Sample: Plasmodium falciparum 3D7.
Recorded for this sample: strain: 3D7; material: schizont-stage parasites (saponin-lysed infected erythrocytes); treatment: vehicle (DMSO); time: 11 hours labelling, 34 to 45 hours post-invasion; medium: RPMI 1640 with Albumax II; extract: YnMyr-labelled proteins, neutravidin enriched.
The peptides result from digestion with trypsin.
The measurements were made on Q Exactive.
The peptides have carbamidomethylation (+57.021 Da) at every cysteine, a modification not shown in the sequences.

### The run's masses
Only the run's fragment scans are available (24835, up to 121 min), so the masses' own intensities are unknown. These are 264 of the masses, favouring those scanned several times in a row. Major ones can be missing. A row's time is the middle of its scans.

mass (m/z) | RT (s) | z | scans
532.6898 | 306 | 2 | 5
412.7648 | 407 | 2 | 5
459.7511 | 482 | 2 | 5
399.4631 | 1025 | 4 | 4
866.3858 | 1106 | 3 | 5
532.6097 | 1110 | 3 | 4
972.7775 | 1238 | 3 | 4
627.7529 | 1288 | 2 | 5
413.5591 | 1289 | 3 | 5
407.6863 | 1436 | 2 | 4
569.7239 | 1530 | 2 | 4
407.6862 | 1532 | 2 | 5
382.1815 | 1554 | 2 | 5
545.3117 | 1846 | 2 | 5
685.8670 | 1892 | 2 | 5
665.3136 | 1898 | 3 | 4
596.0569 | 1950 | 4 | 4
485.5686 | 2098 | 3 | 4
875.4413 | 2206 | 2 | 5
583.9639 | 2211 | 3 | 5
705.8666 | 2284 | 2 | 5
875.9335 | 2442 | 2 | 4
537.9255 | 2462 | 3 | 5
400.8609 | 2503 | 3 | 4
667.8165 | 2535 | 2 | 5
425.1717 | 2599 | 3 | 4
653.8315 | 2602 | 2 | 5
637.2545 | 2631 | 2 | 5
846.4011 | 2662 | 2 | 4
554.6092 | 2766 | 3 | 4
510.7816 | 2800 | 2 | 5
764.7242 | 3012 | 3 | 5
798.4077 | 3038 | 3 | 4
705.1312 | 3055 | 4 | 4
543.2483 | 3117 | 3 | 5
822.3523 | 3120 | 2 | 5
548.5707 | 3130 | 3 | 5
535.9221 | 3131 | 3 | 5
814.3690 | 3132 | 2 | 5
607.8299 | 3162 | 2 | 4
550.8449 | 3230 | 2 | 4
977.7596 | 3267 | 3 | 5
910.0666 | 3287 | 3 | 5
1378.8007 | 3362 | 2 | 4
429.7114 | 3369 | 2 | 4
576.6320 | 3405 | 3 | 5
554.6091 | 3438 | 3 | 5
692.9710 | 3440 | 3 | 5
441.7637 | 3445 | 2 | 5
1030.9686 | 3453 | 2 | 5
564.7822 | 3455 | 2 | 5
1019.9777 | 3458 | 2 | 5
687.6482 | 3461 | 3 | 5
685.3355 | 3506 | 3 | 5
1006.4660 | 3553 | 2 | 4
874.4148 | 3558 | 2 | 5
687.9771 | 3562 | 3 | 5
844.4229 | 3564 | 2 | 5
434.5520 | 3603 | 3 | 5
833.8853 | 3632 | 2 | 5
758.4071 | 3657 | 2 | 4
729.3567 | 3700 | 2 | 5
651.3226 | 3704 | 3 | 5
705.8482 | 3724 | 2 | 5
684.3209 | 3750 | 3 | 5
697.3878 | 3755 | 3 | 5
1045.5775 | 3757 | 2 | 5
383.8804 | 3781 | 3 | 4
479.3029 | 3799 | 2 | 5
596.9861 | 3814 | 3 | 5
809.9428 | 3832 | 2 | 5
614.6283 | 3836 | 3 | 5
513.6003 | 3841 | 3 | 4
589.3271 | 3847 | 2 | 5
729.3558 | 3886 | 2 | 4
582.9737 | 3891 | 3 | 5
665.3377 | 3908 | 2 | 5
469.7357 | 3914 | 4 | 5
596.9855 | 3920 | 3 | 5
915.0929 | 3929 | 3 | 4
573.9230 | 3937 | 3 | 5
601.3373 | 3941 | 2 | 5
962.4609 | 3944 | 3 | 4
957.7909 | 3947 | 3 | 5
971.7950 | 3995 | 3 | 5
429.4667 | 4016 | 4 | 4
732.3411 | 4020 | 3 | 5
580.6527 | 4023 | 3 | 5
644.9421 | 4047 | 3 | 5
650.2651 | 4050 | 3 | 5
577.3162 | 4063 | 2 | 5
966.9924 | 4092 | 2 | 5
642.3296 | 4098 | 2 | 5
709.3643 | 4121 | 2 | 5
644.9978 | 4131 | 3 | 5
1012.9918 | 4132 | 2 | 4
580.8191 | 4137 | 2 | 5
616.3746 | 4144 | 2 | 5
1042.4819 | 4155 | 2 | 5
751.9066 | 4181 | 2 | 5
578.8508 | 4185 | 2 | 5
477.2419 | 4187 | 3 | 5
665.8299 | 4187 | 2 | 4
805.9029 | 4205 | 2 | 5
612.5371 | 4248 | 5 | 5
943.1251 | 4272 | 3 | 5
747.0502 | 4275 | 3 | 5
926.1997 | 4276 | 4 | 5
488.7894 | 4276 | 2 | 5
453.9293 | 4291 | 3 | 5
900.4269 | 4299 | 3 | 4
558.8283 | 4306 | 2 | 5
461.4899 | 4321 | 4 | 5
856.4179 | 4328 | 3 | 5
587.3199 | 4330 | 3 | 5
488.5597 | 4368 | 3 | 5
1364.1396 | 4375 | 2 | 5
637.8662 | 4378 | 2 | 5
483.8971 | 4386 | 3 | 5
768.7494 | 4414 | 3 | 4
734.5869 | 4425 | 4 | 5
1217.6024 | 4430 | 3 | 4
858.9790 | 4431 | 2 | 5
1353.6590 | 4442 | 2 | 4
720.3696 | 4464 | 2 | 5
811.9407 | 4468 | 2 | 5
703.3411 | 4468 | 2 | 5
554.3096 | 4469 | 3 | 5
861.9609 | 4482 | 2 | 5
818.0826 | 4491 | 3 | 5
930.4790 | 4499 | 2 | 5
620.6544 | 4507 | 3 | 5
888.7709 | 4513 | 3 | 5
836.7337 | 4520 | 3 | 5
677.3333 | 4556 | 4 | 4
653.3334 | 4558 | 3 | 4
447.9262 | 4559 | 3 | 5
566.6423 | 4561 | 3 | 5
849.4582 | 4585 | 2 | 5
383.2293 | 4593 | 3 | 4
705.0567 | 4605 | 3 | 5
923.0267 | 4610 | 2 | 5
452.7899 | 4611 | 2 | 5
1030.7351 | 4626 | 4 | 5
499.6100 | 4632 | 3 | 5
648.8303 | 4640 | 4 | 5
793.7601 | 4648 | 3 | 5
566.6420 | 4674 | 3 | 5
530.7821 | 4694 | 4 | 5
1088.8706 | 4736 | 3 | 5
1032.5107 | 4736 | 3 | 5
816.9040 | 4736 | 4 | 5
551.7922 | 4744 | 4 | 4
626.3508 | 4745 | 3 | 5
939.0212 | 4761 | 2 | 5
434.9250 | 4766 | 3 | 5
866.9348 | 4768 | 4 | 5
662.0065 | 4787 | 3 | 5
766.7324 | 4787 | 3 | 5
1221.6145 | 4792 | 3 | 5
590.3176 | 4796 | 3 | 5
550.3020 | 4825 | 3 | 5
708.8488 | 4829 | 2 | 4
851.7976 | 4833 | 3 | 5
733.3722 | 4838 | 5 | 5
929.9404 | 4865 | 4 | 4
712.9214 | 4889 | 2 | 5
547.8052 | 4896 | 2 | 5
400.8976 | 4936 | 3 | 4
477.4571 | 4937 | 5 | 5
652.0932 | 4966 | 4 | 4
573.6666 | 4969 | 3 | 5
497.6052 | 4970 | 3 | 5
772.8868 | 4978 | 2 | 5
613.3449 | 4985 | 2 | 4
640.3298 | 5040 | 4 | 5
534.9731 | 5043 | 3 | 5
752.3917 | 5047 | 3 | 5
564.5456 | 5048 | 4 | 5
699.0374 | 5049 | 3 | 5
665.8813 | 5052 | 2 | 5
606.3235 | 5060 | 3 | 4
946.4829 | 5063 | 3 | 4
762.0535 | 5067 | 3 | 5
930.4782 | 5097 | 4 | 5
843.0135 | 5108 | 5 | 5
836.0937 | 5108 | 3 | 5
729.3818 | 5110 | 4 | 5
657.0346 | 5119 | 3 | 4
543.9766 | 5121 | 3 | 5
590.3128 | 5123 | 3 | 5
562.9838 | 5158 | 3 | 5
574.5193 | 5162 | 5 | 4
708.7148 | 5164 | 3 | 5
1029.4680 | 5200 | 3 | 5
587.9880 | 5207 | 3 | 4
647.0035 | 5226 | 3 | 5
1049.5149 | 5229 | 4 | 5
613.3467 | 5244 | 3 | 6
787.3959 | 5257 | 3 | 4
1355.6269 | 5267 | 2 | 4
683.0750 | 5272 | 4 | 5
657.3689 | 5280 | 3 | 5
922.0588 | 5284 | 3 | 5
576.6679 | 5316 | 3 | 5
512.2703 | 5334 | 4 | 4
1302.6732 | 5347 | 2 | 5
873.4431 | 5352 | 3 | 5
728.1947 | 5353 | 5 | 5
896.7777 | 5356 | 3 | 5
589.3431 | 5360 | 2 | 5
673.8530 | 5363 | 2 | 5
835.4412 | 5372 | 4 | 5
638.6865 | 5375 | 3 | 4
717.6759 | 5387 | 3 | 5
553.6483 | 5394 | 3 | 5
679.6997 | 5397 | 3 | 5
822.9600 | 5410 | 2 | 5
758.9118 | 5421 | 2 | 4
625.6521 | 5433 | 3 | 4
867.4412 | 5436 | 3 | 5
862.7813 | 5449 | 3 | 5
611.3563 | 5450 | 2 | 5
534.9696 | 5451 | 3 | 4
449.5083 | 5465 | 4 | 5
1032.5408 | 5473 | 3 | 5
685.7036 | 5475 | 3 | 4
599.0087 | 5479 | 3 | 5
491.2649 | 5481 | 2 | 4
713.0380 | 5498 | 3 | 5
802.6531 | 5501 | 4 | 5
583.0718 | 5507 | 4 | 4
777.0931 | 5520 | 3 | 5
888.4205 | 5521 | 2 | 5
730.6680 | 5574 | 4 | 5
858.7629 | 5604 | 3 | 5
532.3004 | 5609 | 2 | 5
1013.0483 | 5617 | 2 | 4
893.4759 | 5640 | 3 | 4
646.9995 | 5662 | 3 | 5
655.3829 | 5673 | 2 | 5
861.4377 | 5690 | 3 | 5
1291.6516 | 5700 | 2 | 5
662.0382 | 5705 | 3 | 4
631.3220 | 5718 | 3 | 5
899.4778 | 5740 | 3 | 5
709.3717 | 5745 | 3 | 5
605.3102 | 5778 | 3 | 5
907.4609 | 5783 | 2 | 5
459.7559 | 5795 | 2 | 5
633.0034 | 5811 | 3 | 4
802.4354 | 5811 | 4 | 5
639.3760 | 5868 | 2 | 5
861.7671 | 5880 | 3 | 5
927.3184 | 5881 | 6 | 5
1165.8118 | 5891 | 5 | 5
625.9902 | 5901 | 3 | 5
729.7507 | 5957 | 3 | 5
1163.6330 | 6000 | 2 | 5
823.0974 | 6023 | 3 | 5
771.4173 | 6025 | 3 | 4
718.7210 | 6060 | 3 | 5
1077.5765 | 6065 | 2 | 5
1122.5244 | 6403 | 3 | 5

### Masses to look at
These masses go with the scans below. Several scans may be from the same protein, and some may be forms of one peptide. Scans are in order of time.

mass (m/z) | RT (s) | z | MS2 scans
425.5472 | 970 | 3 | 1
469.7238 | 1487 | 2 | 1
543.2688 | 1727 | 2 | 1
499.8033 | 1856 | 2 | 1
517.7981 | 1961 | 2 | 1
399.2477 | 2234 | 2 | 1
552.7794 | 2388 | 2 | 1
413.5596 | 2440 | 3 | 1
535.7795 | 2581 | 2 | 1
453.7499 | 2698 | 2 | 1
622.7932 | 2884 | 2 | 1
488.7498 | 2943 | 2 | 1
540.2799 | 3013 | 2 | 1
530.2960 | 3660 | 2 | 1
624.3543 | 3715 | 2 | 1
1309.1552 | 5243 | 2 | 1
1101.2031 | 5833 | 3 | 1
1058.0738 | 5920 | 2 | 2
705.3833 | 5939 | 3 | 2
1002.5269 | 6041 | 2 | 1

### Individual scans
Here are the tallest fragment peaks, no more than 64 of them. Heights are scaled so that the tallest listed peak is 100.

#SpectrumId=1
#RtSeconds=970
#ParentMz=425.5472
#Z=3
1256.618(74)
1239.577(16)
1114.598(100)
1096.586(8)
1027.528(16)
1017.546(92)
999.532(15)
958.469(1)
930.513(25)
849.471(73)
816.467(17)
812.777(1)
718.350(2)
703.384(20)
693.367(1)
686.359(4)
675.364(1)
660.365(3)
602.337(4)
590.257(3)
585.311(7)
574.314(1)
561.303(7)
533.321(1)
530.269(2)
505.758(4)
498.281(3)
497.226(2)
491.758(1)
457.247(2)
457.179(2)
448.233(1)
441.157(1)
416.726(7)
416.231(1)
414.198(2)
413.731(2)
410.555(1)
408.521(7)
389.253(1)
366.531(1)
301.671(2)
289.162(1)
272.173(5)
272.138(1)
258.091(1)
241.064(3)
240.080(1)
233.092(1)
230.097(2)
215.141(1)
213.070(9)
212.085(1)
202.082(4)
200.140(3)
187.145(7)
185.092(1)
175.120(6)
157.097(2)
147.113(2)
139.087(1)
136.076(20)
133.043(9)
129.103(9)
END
Candidate sequences:
#1 CPSNLTSSRPR, near certain, 99%
Source protein: Plasmepsin V (PMV, Q8I6Z5)
Fragment annotation: 133.04 = a1 | 157.10 = int. PS-CO | 175.12 = y1 | 185.09 = int. PS | 187.15 = int. LT-CO | 202.08 = int. SN | 215.14 = int. LT | 230.10 = a2 | 240.08 = b2-H2O | 258.09 = b2 | 272.17 = y2 | 301.67 = y5 2+ | 441.16 = b4-H2O | 457.25 = y8-NH3 2+ | 498.28 = y4-NH3 | 585.31 = y5-NH3 | 602.34 = y5 | 686.36 = y6-NH3 | 703.38 = y6 | 816.47 = y7 | 930.51 = y8 | 999.53 = y9-H2O | 1017.55 = y9 | 1096.59 = y10-H2O | 1114.60 = y10

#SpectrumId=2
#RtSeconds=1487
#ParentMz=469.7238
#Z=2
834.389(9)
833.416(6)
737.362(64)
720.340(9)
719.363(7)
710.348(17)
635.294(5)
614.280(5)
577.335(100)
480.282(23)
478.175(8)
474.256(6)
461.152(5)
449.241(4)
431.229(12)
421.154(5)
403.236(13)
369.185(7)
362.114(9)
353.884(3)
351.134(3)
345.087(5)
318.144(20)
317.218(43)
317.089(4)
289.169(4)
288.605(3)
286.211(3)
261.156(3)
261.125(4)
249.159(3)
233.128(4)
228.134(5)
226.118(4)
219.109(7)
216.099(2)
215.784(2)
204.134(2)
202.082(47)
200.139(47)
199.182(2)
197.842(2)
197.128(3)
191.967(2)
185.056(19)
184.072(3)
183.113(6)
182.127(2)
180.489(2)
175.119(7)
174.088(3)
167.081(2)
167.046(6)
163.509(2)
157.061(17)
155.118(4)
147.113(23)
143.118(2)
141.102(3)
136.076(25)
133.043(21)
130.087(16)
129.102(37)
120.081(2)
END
Candidate sequences:
#1 SNCPYGLK, near certain, 99%
Source protein: Plasmepsin V (PMV, Q8I6Z5)
Fragment annotation: 129.10 = y1-H2O | 130.09 = y1-NH3 | 133.04 = immonium C(cam) | 136.08 = immonium Y | 147.11 = y1 | 174.09 = a2 | 184.07 = b2-H2O | 185.06 = b2-NH3 | 202.08 = b2 | 233.13 = int. PY-CO | 261.13 = int. PY | 289.17 = y5 2+ | 317.22 = y3 | 318.14 = int. PYG | 345.09 = b3-NH3 | 362.11 = b3 | 369.19 = y6 2+ | 421.15 = int. CPY | 431.23 = int. PYGL | 478.18 = int. CPYG | 480.28 = y4 | 577.34 = y5 | 720.34 = y6-NH3 | 737.36 = y6 | 834.39 = y7-NH3

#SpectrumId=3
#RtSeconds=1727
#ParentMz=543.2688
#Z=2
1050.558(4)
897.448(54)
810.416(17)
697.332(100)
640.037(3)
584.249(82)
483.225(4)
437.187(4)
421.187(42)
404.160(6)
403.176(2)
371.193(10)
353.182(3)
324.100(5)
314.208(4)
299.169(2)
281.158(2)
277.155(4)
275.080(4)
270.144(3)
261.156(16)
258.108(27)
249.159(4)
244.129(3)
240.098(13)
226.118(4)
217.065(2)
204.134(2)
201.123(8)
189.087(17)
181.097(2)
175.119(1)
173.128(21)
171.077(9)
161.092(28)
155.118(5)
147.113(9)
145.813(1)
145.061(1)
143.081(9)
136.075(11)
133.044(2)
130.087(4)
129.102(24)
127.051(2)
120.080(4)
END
Candidate sequences:
#1 TSSILYCNK, near certain, 99%
Source protein: Plasmepsin V (PMV, Q8I6Z5)
Fragment annotation: 129.10 = y1-H2O | 130.09 = y1-NH3 | 133.04 = immonium C(cam) | 136.08 = immonium Y | 147.11 = y1 | 161.09 = a2 | 171.08 = b2-H2O | 173.13 = int. SI-CO | 189.09 = b2 | 201.12 = int. SI | 244.13 = y2-NH3 | 249.16 = int. LY-CO | 258.11 = b3-H2O | 261.16 = y2 | 275.08 = int. CN | 277.16 = int. LY | 314.21 = int. SIL | 324.10 = int. YC | 371.19 = b4-H2O | 403.18 = y3-H2O | 404.16 = y3-NH3 | 421.19 = y3 | 437.19 = int. LYC | 584.25 = y4 | 697.33 = y5 | 810.42 = y6 | 897.45 = y7

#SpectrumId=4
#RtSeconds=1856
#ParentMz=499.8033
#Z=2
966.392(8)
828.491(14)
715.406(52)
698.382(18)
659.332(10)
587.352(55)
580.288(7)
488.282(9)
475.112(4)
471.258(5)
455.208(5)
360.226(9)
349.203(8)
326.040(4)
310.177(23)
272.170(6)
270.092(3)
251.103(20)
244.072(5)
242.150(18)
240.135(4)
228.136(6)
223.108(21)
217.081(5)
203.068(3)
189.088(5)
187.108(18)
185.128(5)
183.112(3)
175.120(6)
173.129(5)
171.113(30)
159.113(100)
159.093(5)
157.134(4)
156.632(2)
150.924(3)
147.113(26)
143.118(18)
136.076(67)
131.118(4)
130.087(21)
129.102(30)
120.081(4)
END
Candidate sequences:
#1 VAIQVQNVK, near certain, 99%
Source protein: Nucleus export protein BRR6, putative (PF3D7_1223200, Q8I5I4)
Fragment annotation: 129.10 = y1-H2O | 130.09 = y1-NH3 | 143.12 = a2 | 147.11 = y1 | 171.11 = b2 | 360.23 = y3 | 471.26 = y4-NH3 | 488.28 = y4 | 587.35 = y5 | 698.38 = y6-NH3 | 715.41 = y6 | 828.49 = y7

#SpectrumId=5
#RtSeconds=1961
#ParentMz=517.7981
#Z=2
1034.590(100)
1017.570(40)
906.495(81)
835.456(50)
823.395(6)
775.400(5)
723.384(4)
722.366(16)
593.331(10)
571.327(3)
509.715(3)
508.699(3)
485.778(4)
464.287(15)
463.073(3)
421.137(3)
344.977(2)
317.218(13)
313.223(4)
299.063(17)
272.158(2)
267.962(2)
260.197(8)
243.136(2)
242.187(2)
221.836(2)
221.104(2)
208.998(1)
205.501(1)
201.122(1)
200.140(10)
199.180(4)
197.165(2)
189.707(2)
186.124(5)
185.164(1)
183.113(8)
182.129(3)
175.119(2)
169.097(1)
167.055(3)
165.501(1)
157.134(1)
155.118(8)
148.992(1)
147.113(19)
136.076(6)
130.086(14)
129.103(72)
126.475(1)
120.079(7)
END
Candidate sequences:
#1 KAIEEFGLK, near certain, 99%
Source protein: Aconitate hydratase (PF3D7_1342100, Q8IDR8)
Fragment annotation: 120.08 = immonium F | 129.10 = y1-H2O | 130.09 = y1-NH3 | 147.11 = y1 | 182.13 = b2-H2O | 183.11 = b2-NH3 | 200.14 = b2 | 242.19 = y2-H2O | 243.14 = int. IE | 260.20 = y2 | 313.22 = b3 | 317.22 = y3 | 464.29 = y4 | 593.33 = y5 | 722.37 = y6 | 775.40 = b7 | 835.46 = y7 | 906.50 = y8 | 1034.59 = precursor

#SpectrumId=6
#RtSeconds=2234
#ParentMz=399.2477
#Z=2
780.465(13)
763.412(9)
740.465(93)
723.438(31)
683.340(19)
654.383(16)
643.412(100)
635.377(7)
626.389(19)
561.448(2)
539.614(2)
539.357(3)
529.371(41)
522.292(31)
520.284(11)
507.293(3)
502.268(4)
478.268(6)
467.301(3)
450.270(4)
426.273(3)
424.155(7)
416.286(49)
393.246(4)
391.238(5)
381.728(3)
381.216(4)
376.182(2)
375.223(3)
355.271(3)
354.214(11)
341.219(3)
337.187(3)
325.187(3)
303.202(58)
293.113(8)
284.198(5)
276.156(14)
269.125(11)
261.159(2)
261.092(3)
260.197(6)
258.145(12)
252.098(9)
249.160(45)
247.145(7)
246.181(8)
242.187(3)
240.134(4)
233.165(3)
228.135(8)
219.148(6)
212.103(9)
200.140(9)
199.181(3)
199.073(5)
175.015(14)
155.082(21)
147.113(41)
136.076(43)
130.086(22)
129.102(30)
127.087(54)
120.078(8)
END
Candidate sequences:
#1 GPNLLGVK, near certain, 99%
Source protein: Aconitate hydratase (PF3D7_1342100, Q8IDR8)
Fragment annotation: 127.09 = a2 | 129.10 = y1-H2O | 130.09 = y1-NH3 | 147.11 = y1 | 155.08 = b2 | 200.14 = int. NL-CO | 212.10 = int. PN | 228.14 = int. NL | 246.18 = y2 | 252.10 = b3-NH3 | 269.13 = b3 | 284.20 = int. LLG | 303.20 = y3 | 325.19 = int. PNL | 341.22 = int. NLL | 416.29 = y4 | 478.27 = b5-NH3 | 529.37 = y5 | 626.39 = y6-NH3 | 643.41 = y6 | 723.44 = y7-NH3 | 740.47 = y7

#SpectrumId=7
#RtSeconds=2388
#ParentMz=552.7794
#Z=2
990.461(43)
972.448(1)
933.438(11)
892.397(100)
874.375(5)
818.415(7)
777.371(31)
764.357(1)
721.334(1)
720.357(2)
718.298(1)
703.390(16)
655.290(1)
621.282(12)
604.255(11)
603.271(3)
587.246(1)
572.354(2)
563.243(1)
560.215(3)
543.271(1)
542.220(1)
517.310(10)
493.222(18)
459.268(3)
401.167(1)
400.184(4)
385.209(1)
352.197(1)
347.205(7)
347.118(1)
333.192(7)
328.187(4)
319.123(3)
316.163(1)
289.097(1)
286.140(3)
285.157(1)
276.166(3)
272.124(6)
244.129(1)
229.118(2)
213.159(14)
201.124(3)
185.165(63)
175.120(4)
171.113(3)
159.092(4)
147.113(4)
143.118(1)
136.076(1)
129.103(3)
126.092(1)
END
Candidate sequences:
#1 IVDGVQCWK, near certain, 99%
Source protein: Plasmepsin V (PMV, Q8I6Z5)
Fragment annotation: 129.10 = y1-H2O | 147.11 = y1 | 159.09 = immonium W | 185.17 = a2 | 213.16 = b2 | 272.12 = int. VDG | 285.16 = int. GVQ | 289.10 = int. QC | 316.16 = y2-NH3 | 319.12 = int. CW-CO | 328.19 = b3 | 333.19 = y2 | 347.12 = int. CW | 385.21 = b4 | 400.18 = int. DGVQ | 493.22 = y3 | 603.27 = y4-H2O | 604.26 = y4-NH3 | 621.28 = y4 | 777.37 = y6 | 892.40 = y7

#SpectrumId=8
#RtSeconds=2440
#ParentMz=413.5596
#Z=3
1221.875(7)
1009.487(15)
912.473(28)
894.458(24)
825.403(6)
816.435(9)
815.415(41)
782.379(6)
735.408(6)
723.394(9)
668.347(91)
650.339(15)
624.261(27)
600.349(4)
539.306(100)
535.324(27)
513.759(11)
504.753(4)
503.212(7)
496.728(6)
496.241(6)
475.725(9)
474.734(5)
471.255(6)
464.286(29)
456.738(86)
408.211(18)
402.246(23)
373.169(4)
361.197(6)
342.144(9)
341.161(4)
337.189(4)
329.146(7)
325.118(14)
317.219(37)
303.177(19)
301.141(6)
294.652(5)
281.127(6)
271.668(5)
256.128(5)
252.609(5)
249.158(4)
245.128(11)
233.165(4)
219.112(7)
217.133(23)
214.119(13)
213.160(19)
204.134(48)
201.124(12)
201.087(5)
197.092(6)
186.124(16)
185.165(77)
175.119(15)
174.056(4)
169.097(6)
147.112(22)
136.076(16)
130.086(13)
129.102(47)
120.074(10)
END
Candidate sequences:
#1 IVNPFEHVQR, near certain, 99%
Source protein: Aconitate hydratase (PF3D7_1342100, Q8IDR8)
Fragment annotation: 175.12 = y1 | 185.17 = a2 | 186.12 = int. VN-CO | 213.16 = b2 | 214.12 = int. VN | 217.13 = int. PF-CO | 245.13 = int. PF | 303.18 = y2 | 402.25 = y3 | 408.21 = y6 2+ | 456.74 = y7 2+ | 504.75 = y8-H2O 2+ | 513.76 = y8 2+ | 539.31 = y4 | 650.34 = y5-H2O | 668.35 = y5 | 815.42 = y6 | 894.46 = y7-H2O | 912.47 = y7 | 1009.49 = y8-NH3

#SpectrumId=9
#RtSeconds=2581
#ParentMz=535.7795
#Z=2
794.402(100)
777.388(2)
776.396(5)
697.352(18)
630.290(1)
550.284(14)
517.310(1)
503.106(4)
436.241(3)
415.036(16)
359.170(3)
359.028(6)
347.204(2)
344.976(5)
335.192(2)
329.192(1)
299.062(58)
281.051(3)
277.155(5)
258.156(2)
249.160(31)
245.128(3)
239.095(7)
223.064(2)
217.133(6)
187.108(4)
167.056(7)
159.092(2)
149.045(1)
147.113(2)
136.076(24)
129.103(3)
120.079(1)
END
Candidate sequences:
#1 YLPFNTSTK, near certain, 99%
Source protein: Protein RER1 (PF3D7_0903100, Q8I3B7)
Fragment annotation: 120.08 = immonium F | 129.10 = y1-H2O | 136.08 = immonium Y | 147.11 = y1 | 217.13 = int. PF-CO | 245.13 = int. PF | 249.16 = a2 | 277.16 = b2 | 335.19 = y3 | 359.17 = int. PFN | 436.24 = y4 | 550.28 = y5 | 697.35 = y6 | 776.40 = y7-H2O | 794.40 = y7

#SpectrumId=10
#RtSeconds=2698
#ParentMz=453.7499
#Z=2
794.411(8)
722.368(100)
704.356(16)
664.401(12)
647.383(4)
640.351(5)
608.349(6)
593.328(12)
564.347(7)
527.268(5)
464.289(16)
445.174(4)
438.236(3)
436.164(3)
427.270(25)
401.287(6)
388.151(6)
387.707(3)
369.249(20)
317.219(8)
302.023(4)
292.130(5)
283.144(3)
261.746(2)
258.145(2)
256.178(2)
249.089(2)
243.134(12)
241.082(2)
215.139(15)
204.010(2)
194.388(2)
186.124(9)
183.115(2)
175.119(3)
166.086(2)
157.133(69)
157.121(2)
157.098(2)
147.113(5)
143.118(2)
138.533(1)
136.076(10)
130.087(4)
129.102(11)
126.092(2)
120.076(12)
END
Against scan 5, the neutral mass is about 128.10 Da lighter. Shared peaks include scan 5's y1, y3, y4, y5 and y6.
Candidate sequences:
#1 AIEEFGLK, near certain, 99%
Source protein: Aconitate hydratase (PF3D7_1342100, Q8IDR8)
Fragment annotation: 129.10 = y1-H2O | 130.09 = y1-NH3 | 147.11 = y1 | 157.13 = a2 | 215.14 = int. IE-CO | 243.13 = int. IE | 317.22 = y3 | 464.29 = y4 | 593.33 = y5 | 704.36 = y6-H2O | 722.37 = y6

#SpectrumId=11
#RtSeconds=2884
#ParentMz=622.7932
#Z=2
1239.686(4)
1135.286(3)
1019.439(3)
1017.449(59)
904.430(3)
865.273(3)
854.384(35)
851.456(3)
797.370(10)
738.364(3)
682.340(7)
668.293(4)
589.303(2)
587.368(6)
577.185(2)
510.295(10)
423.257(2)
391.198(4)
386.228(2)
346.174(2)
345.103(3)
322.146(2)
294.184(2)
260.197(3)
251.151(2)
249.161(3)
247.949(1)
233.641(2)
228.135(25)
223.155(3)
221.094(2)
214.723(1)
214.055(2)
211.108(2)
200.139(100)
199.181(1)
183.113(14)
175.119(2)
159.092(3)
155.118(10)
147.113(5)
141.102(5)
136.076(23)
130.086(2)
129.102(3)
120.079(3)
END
Candidate sequences:
#1 NIYGN[Deamidated]GDSYLK, near certain, 99%
Source protein: ER membrane protein complex subunit 4 (PF3D7_1435400, Q8ILB0)
Fragment annotation: 129.10 = y1-H2O | 130.09 = y1-NH3 | 136.08 = immonium Y | 147.11 = y1 | 200.14 = a2 | 211.11 = b2-NH3 | 221.09 = int. YG | 228.14 = b2 | 260.20 = y2 | 345.10 = int. GN[Deamidated]GD | 391.20 = b3 | 423.26 = y3 | 510.30 = y4 | 682.34 = y6 | 797.37 = y7 | 854.38 = y8 | 1017.45 = y9

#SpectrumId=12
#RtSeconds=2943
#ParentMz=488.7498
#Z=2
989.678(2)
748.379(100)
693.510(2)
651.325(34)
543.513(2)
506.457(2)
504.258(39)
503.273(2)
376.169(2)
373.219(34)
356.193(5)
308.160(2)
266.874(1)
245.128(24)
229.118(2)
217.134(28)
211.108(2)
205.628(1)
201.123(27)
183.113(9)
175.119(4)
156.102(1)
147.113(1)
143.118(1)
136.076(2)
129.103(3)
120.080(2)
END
Candidate sequences:
#1 EVPFMPTR, near certain, 99%
Source protein: Aconitate hydratase (PF3D7_1342100, Q8IDR8)
Fragment annotation: 120.08 = immonium F | 175.12 = y1 | 201.12 = a2 | 211.11 = b2-H2O | 217.13 = int. PF-CO | 229.12 = b2 | 245.13 = int. PF | 308.16 = b3-H2O | 356.19 = y3-NH3 | 373.22 = y3 | 376.17 = int. PFM | 504.26 = y4 | 651.33 = y5 | 748.38 = y6

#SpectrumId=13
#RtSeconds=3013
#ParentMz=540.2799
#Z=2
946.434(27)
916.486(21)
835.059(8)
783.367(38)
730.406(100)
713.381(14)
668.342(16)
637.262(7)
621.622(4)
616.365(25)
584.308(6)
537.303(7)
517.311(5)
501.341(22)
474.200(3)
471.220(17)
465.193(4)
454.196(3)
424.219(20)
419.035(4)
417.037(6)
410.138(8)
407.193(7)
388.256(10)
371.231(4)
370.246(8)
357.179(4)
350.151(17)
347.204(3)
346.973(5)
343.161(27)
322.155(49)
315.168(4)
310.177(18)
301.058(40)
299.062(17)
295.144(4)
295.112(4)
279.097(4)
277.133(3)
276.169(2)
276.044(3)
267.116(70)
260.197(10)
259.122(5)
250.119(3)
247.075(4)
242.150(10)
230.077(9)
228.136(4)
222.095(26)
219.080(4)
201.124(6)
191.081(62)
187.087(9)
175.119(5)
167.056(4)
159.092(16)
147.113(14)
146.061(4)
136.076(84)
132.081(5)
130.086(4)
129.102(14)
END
Candidate sequences:
#1 YWNDIQIK, near certain, 99%
Source protein: Aconitate hydratase (PF3D7_1342100, Q8IDR8)
Fragment annotation: 129.10 = y1-H2O | 130.09 = y1-NH3 | 136.08 = immonium Y | 147.11 = y1 | 159.09 = immonium W | 230.08 = int. ND | 242.15 = int. IQ | 260.20 = y2 | 322.16 = a2 | 343.16 = int. NDI | 350.15 = b2 | 357.18 = int. DIQ | 370.25 = y3-H2O | 371.23 = y3-NH3 | 388.26 = y3 | 471.22 = int. NDIQ | 501.34 = y4 | 616.37 = y5 | 713.38 = y6-NH3 | 730.41 = y6 | 916.49 = y7

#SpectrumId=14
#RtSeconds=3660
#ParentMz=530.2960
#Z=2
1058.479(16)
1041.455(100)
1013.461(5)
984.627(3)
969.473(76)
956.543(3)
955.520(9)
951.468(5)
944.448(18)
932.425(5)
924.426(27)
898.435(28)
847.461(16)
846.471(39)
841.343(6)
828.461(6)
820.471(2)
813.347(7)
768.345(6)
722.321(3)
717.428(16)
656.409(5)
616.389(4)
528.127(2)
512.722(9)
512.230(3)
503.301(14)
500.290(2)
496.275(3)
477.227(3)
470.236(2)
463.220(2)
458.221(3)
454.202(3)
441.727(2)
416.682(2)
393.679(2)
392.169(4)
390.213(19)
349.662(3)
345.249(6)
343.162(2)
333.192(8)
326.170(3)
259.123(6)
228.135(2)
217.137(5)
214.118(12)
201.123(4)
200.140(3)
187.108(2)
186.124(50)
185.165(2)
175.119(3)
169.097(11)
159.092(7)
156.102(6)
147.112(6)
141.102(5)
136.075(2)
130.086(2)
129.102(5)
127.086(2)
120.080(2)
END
Candidate sequences:
#1 NVETILGWK, near certain, 99%
Source protein: Aconitate hydratase (PF3D7_1342100, Q8IDR8)
Fragment annotation: 129.10 = y1-H2O | 130.09 = y1-NH3 | 147.11 = y1 | 159.09 = immonium W | 186.12 = a2 | 214.12 = b2 | 333.19 = y2 | 343.16 = b3 | 390.21 = y3 | 503.30 = y4 | 717.43 = y6 | 828.46 = y7-H2O | 846.47 = y7

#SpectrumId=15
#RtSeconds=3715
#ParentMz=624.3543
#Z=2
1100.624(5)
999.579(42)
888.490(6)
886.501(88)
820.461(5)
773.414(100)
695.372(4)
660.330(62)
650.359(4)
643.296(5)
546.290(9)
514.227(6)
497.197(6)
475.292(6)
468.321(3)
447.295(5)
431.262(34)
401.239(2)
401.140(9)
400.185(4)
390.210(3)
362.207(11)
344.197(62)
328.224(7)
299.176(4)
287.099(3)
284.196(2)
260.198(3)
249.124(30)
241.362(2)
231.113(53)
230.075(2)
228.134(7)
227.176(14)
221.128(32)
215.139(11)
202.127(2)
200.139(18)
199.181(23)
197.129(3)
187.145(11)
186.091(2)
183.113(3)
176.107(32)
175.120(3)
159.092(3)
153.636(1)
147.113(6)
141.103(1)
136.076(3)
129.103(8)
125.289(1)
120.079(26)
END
Candidate sequences:
#1 FTILLNDGNIK, near certain, 99%
Source protein: Aconitate hydratase (PF3D7_1342100, Q8IDR8)
Fragment annotation: 120.08 = immonium F | 129.10 = y1-H2O | 147.11 = y1 | 187.15 = int. TI-CO | 197.13 = int. TI-H2O | 199.18 = int. IL-CO | 200.14 = int. LN-CO | 215.14 = int. TI | 221.13 = a2 | 227.18 = int. IL | 228.13 = int. LN | 230.08 = int. ND | 231.11 = b2-H2O | 249.12 = b2 | 260.20 = y2 | 287.10 = int. NDG | 328.22 = int. TIL | 344.20 = b3-H2O | 362.21 = b3 | 400.19 = int. LNDG | 401.14 = int. NDGN | 431.26 = y4 | 447.30 = a4 | 475.29 = b4 | 546.29 = y5 | 660.33 = y6 | 773.41 = y7 | 886.50 = y8 | 999.58 = y9 | 1100.62 = y10

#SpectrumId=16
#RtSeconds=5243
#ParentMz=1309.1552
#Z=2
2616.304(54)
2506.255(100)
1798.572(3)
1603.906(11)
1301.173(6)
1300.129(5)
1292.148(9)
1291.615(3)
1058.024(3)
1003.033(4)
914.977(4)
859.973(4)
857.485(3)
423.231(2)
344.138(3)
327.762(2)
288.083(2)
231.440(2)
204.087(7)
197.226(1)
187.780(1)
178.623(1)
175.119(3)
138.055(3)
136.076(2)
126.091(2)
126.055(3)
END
Candidate sequences: no peptide assigned

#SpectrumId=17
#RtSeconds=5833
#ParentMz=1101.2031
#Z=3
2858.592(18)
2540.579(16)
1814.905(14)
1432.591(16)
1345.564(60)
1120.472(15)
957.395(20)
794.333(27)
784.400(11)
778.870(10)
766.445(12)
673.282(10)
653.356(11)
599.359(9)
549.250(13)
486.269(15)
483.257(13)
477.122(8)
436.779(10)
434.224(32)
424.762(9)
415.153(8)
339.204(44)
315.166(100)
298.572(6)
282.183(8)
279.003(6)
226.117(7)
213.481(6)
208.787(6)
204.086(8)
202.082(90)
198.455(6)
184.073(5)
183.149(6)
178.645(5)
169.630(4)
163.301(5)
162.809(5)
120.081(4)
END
Candidate sequences:
#1 SNLIGMSVLPLQFINNQSPQYYNMDGTEK, very likely, 90%
Source protein: Aconitate hydratase (PF3D7_1342100, Q8IDR8)
Fragment annotation: 120.08 = immonium F | 184.07 = b2-H2O | 202.08 = b2 | 226.12 = int. PQ | 315.17 = b3 | 339.20 = int. PLQ | 434.22 = y4 | 486.27 = int. PLQF | 549.25 = y5 | 673.28 = y11 2+ | 784.40 = b8-H2O | 794.33 = y7 | 957.40 = y8 | 1120.47 = y9 | 1345.56 = y11 | 1432.59 = y12

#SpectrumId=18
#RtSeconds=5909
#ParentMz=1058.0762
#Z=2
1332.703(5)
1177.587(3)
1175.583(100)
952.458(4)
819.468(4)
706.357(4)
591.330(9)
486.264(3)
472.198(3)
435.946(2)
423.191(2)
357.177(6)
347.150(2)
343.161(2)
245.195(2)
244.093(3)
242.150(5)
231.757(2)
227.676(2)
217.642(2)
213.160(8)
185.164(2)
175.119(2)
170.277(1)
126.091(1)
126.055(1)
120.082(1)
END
Candidate sequences:
#1 VLLQDLTGVPCIVDLATMR as its M+1 isotope, very likely, 85%
Source protein: Aconitate hydratase (PF3D7_1342100, Q8IDR8)
Fragment annotation: 175.12 = y1 | 185.16 = a2 | 213.16 = b2 | 242.15 = int. LQ | 244.09 = int. QD | 357.18 = int. LQD | 591.33 = y5 | 706.36 = y6 | 1175.58 = y10

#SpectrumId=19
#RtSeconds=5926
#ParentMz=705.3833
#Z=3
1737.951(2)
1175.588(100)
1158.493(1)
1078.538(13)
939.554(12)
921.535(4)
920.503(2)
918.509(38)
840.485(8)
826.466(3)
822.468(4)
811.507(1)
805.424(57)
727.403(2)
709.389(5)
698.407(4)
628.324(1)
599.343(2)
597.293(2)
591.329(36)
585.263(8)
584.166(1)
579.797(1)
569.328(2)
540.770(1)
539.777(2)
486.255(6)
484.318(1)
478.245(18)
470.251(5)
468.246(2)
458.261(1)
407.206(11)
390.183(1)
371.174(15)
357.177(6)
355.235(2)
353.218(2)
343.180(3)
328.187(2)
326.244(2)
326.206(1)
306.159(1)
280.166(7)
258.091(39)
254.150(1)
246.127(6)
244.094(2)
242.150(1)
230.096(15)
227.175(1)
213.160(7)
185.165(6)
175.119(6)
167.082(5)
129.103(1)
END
Candidate sequences:
#1 VLLQDLTGVPCIVDLATMR, near certain, 99%
Source protein: Aconitate hydratase (PF3D7_1342100, Q8IDR8)
Fragment annotation: 175.12 = y1 | 185.17 = a2 | 213.16 = b2 | 227.18 = int. LL | 230.10 = int. PC-CO | 242.15 = int. LQ | 244.09 = int. QD | 254.15 = int. GVP | 258.09 = int. PC | 306.16 = y2 | 326.24 = b3 | 328.19 = int. IVD | 355.24 = int. LLQ | 357.18 = int. LQD | 371.17 = int. PCI | 390.18 = y3-NH3 | 407.21 = y3 | 478.25 = y4 | 539.78 = y9 2+ | 569.33 = b5 | 591.33 = y5 | 805.42 = y7 | 822.47 = b8-H2O | 840.49 = b8 | 918.51 = y8 | 921.54 = b9-H2O | 939.55 = b9 | 1078.54 = y9 | 1175.59 = y10

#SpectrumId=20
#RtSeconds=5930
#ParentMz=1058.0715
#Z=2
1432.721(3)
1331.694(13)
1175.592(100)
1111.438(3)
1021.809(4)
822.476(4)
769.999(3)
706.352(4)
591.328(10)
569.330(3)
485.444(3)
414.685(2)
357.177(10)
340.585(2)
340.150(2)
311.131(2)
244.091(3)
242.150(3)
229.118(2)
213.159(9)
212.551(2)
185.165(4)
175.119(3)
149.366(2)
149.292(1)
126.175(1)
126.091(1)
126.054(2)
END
Candidate sequences:
#1 VLLQDLTGVPCIVDLATMR as its M+1 isotope, very likely, 90%
Source protein: Aconitate hydratase (PF3D7_1342100, Q8IDR8)
Fragment annotation: 175.12 = y1 | 185.17 = a2 | 213.16 = b2 | 229.12 = int. DL | 242.15 = int. LQ | 244.09 = int. QD | 357.18 = int. LQD | 569.33 = b5 | 591.33 = y5 | 706.35 = y6 | 822.48 = b8-H2O | 1175.59 = y10 | 1331.69 = y12 | 1432.72 = y13

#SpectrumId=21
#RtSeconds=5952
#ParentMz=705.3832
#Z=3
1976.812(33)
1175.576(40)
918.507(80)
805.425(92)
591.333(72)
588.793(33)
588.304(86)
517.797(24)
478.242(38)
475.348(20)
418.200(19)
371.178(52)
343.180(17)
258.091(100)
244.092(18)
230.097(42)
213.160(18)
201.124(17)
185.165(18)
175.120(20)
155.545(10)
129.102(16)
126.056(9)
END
The same precursor as scan 19 and at about the same time. The peaks in common include that scan's b2, y1, y4, y5, y7, y8 and y10.
Candidate sequences:
#1 VLLQDLTGVPCIVDLATMR, very likely, 90%
Source protein: Aconitate hydratase (PF3D7_1342100, Q8IDR8)
Fragment annotation: 175.12 = y1 | 185.17 = a2 | 213.16 = b2 | 230.10 = int. PC-CO | 244.09 = int. QD | 258.09 = int. PC | 371.18 = int. PCI | 478.24 = y4 | 588.30 = y10 2+ | 591.33 = y5 | 805.43 = y7 | 918.51 = y8 | 1175.58 = y10

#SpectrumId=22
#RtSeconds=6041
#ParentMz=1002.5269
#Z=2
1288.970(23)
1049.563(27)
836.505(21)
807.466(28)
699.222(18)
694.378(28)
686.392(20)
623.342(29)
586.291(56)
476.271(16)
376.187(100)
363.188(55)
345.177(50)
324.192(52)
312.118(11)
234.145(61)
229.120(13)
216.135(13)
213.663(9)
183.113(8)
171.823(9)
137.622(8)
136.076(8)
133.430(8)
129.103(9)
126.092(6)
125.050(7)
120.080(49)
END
Candidate sequences:
#1 [Gln->pyro-Glu]-QVIFDLQQNQIAFIESK, near certain, 99%
Source protein: Plasmepsin V (PMV, Q8I6Z5)
Fragment annotation: 120.08 = immonium F | 129.10 = y1-H2O | 183.11 = a2 | 216.14 = y2-H2O | 229.12 = int. DL | 234.15 = y2 | 324.19 = b3 | 345.18 = y3-H2O | 363.19 = y3 | 376.19 = int. IFD | 476.27 = y4 | 586.29 = b5 | 623.34 = y5 | 694.38 = y6 | 807.47 = y7 | 1049.56 = y9

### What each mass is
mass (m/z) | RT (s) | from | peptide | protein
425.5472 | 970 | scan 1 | CPSNLTSSRPR | PMV
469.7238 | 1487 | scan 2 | SNCPYGLK | PMV
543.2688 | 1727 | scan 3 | TSSILYCNK | PMV
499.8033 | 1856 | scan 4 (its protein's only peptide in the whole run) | VAIQVQNVK | Nucleus export protein BRR6, putative (Q8I5I4) (rests on one peptide)
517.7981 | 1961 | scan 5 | KAIEEFGLK | Aconitate hydratase (Q8IDR8)
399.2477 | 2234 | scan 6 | GPNLLGVK | Aconitate hydratase (Q8IDR8)
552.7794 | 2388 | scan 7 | IVDGVQCWK | PMV
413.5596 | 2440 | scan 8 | IVNPFEHVQR | Aconitate hydratase (Q8IDR8)
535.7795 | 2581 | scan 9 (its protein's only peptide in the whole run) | YLPFNTSTK | Protein RER1 (Q8I3B7) (rests on one peptide)
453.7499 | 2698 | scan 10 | AIEEFGLK | Aconitate hydratase (Q8IDR8)
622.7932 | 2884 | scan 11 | NIYGN[Deamidated]GDSYLK | ER membrane protein complex subunit 4 (Q8ILB0)
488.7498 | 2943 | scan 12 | EVPFMPTR | Aconitate hydratase (Q8IDR8)
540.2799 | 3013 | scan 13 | YWNDIQIK | Aconitate hydratase (Q8IDR8)
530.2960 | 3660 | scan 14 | NVETILGWK | Aconitate hydratase (Q8IDR8)
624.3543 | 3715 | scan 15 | FTILLNDGNIK | Aconitate hydratase (Q8IDR8)
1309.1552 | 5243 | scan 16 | unknown | -
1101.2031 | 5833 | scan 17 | SNLIGMSVLPLQFINNQSPQYYNMDGTEK | Aconitate hydratase (Q8IDR8)
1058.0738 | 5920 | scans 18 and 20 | VLLQDLTGVPCIVDLATMR as its M+1 isotope | Aconitate hydratase (Q8IDR8)
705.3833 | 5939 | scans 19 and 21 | VLLQDLTGVPCIVDLATMR | Aconitate hydratase (Q8IDR8)
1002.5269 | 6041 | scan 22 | [Gln->pyro-Glu]-QVIFDLQQNQIAFIESK | PMV

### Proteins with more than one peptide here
- Scans 1, 2, 3, 7 and 22: 5 peptides of Plasmepsin V (PMV, Q8I6Z5). These scans cover residues 149-165, 437-445 and 501-528 of its 590 residues.
- Scans 5, 6, 8, 10, 12, 13, 14, 15, 17, 18, 19, 20 and 21: 10 peptides of Aconitate hydratase (PF3D7_1342100, Q8IDR8). These scans cover residues 16-25, 72-80, 88-114, 468-476, 634-641, 798-805 and 818-857 of its 909 residues.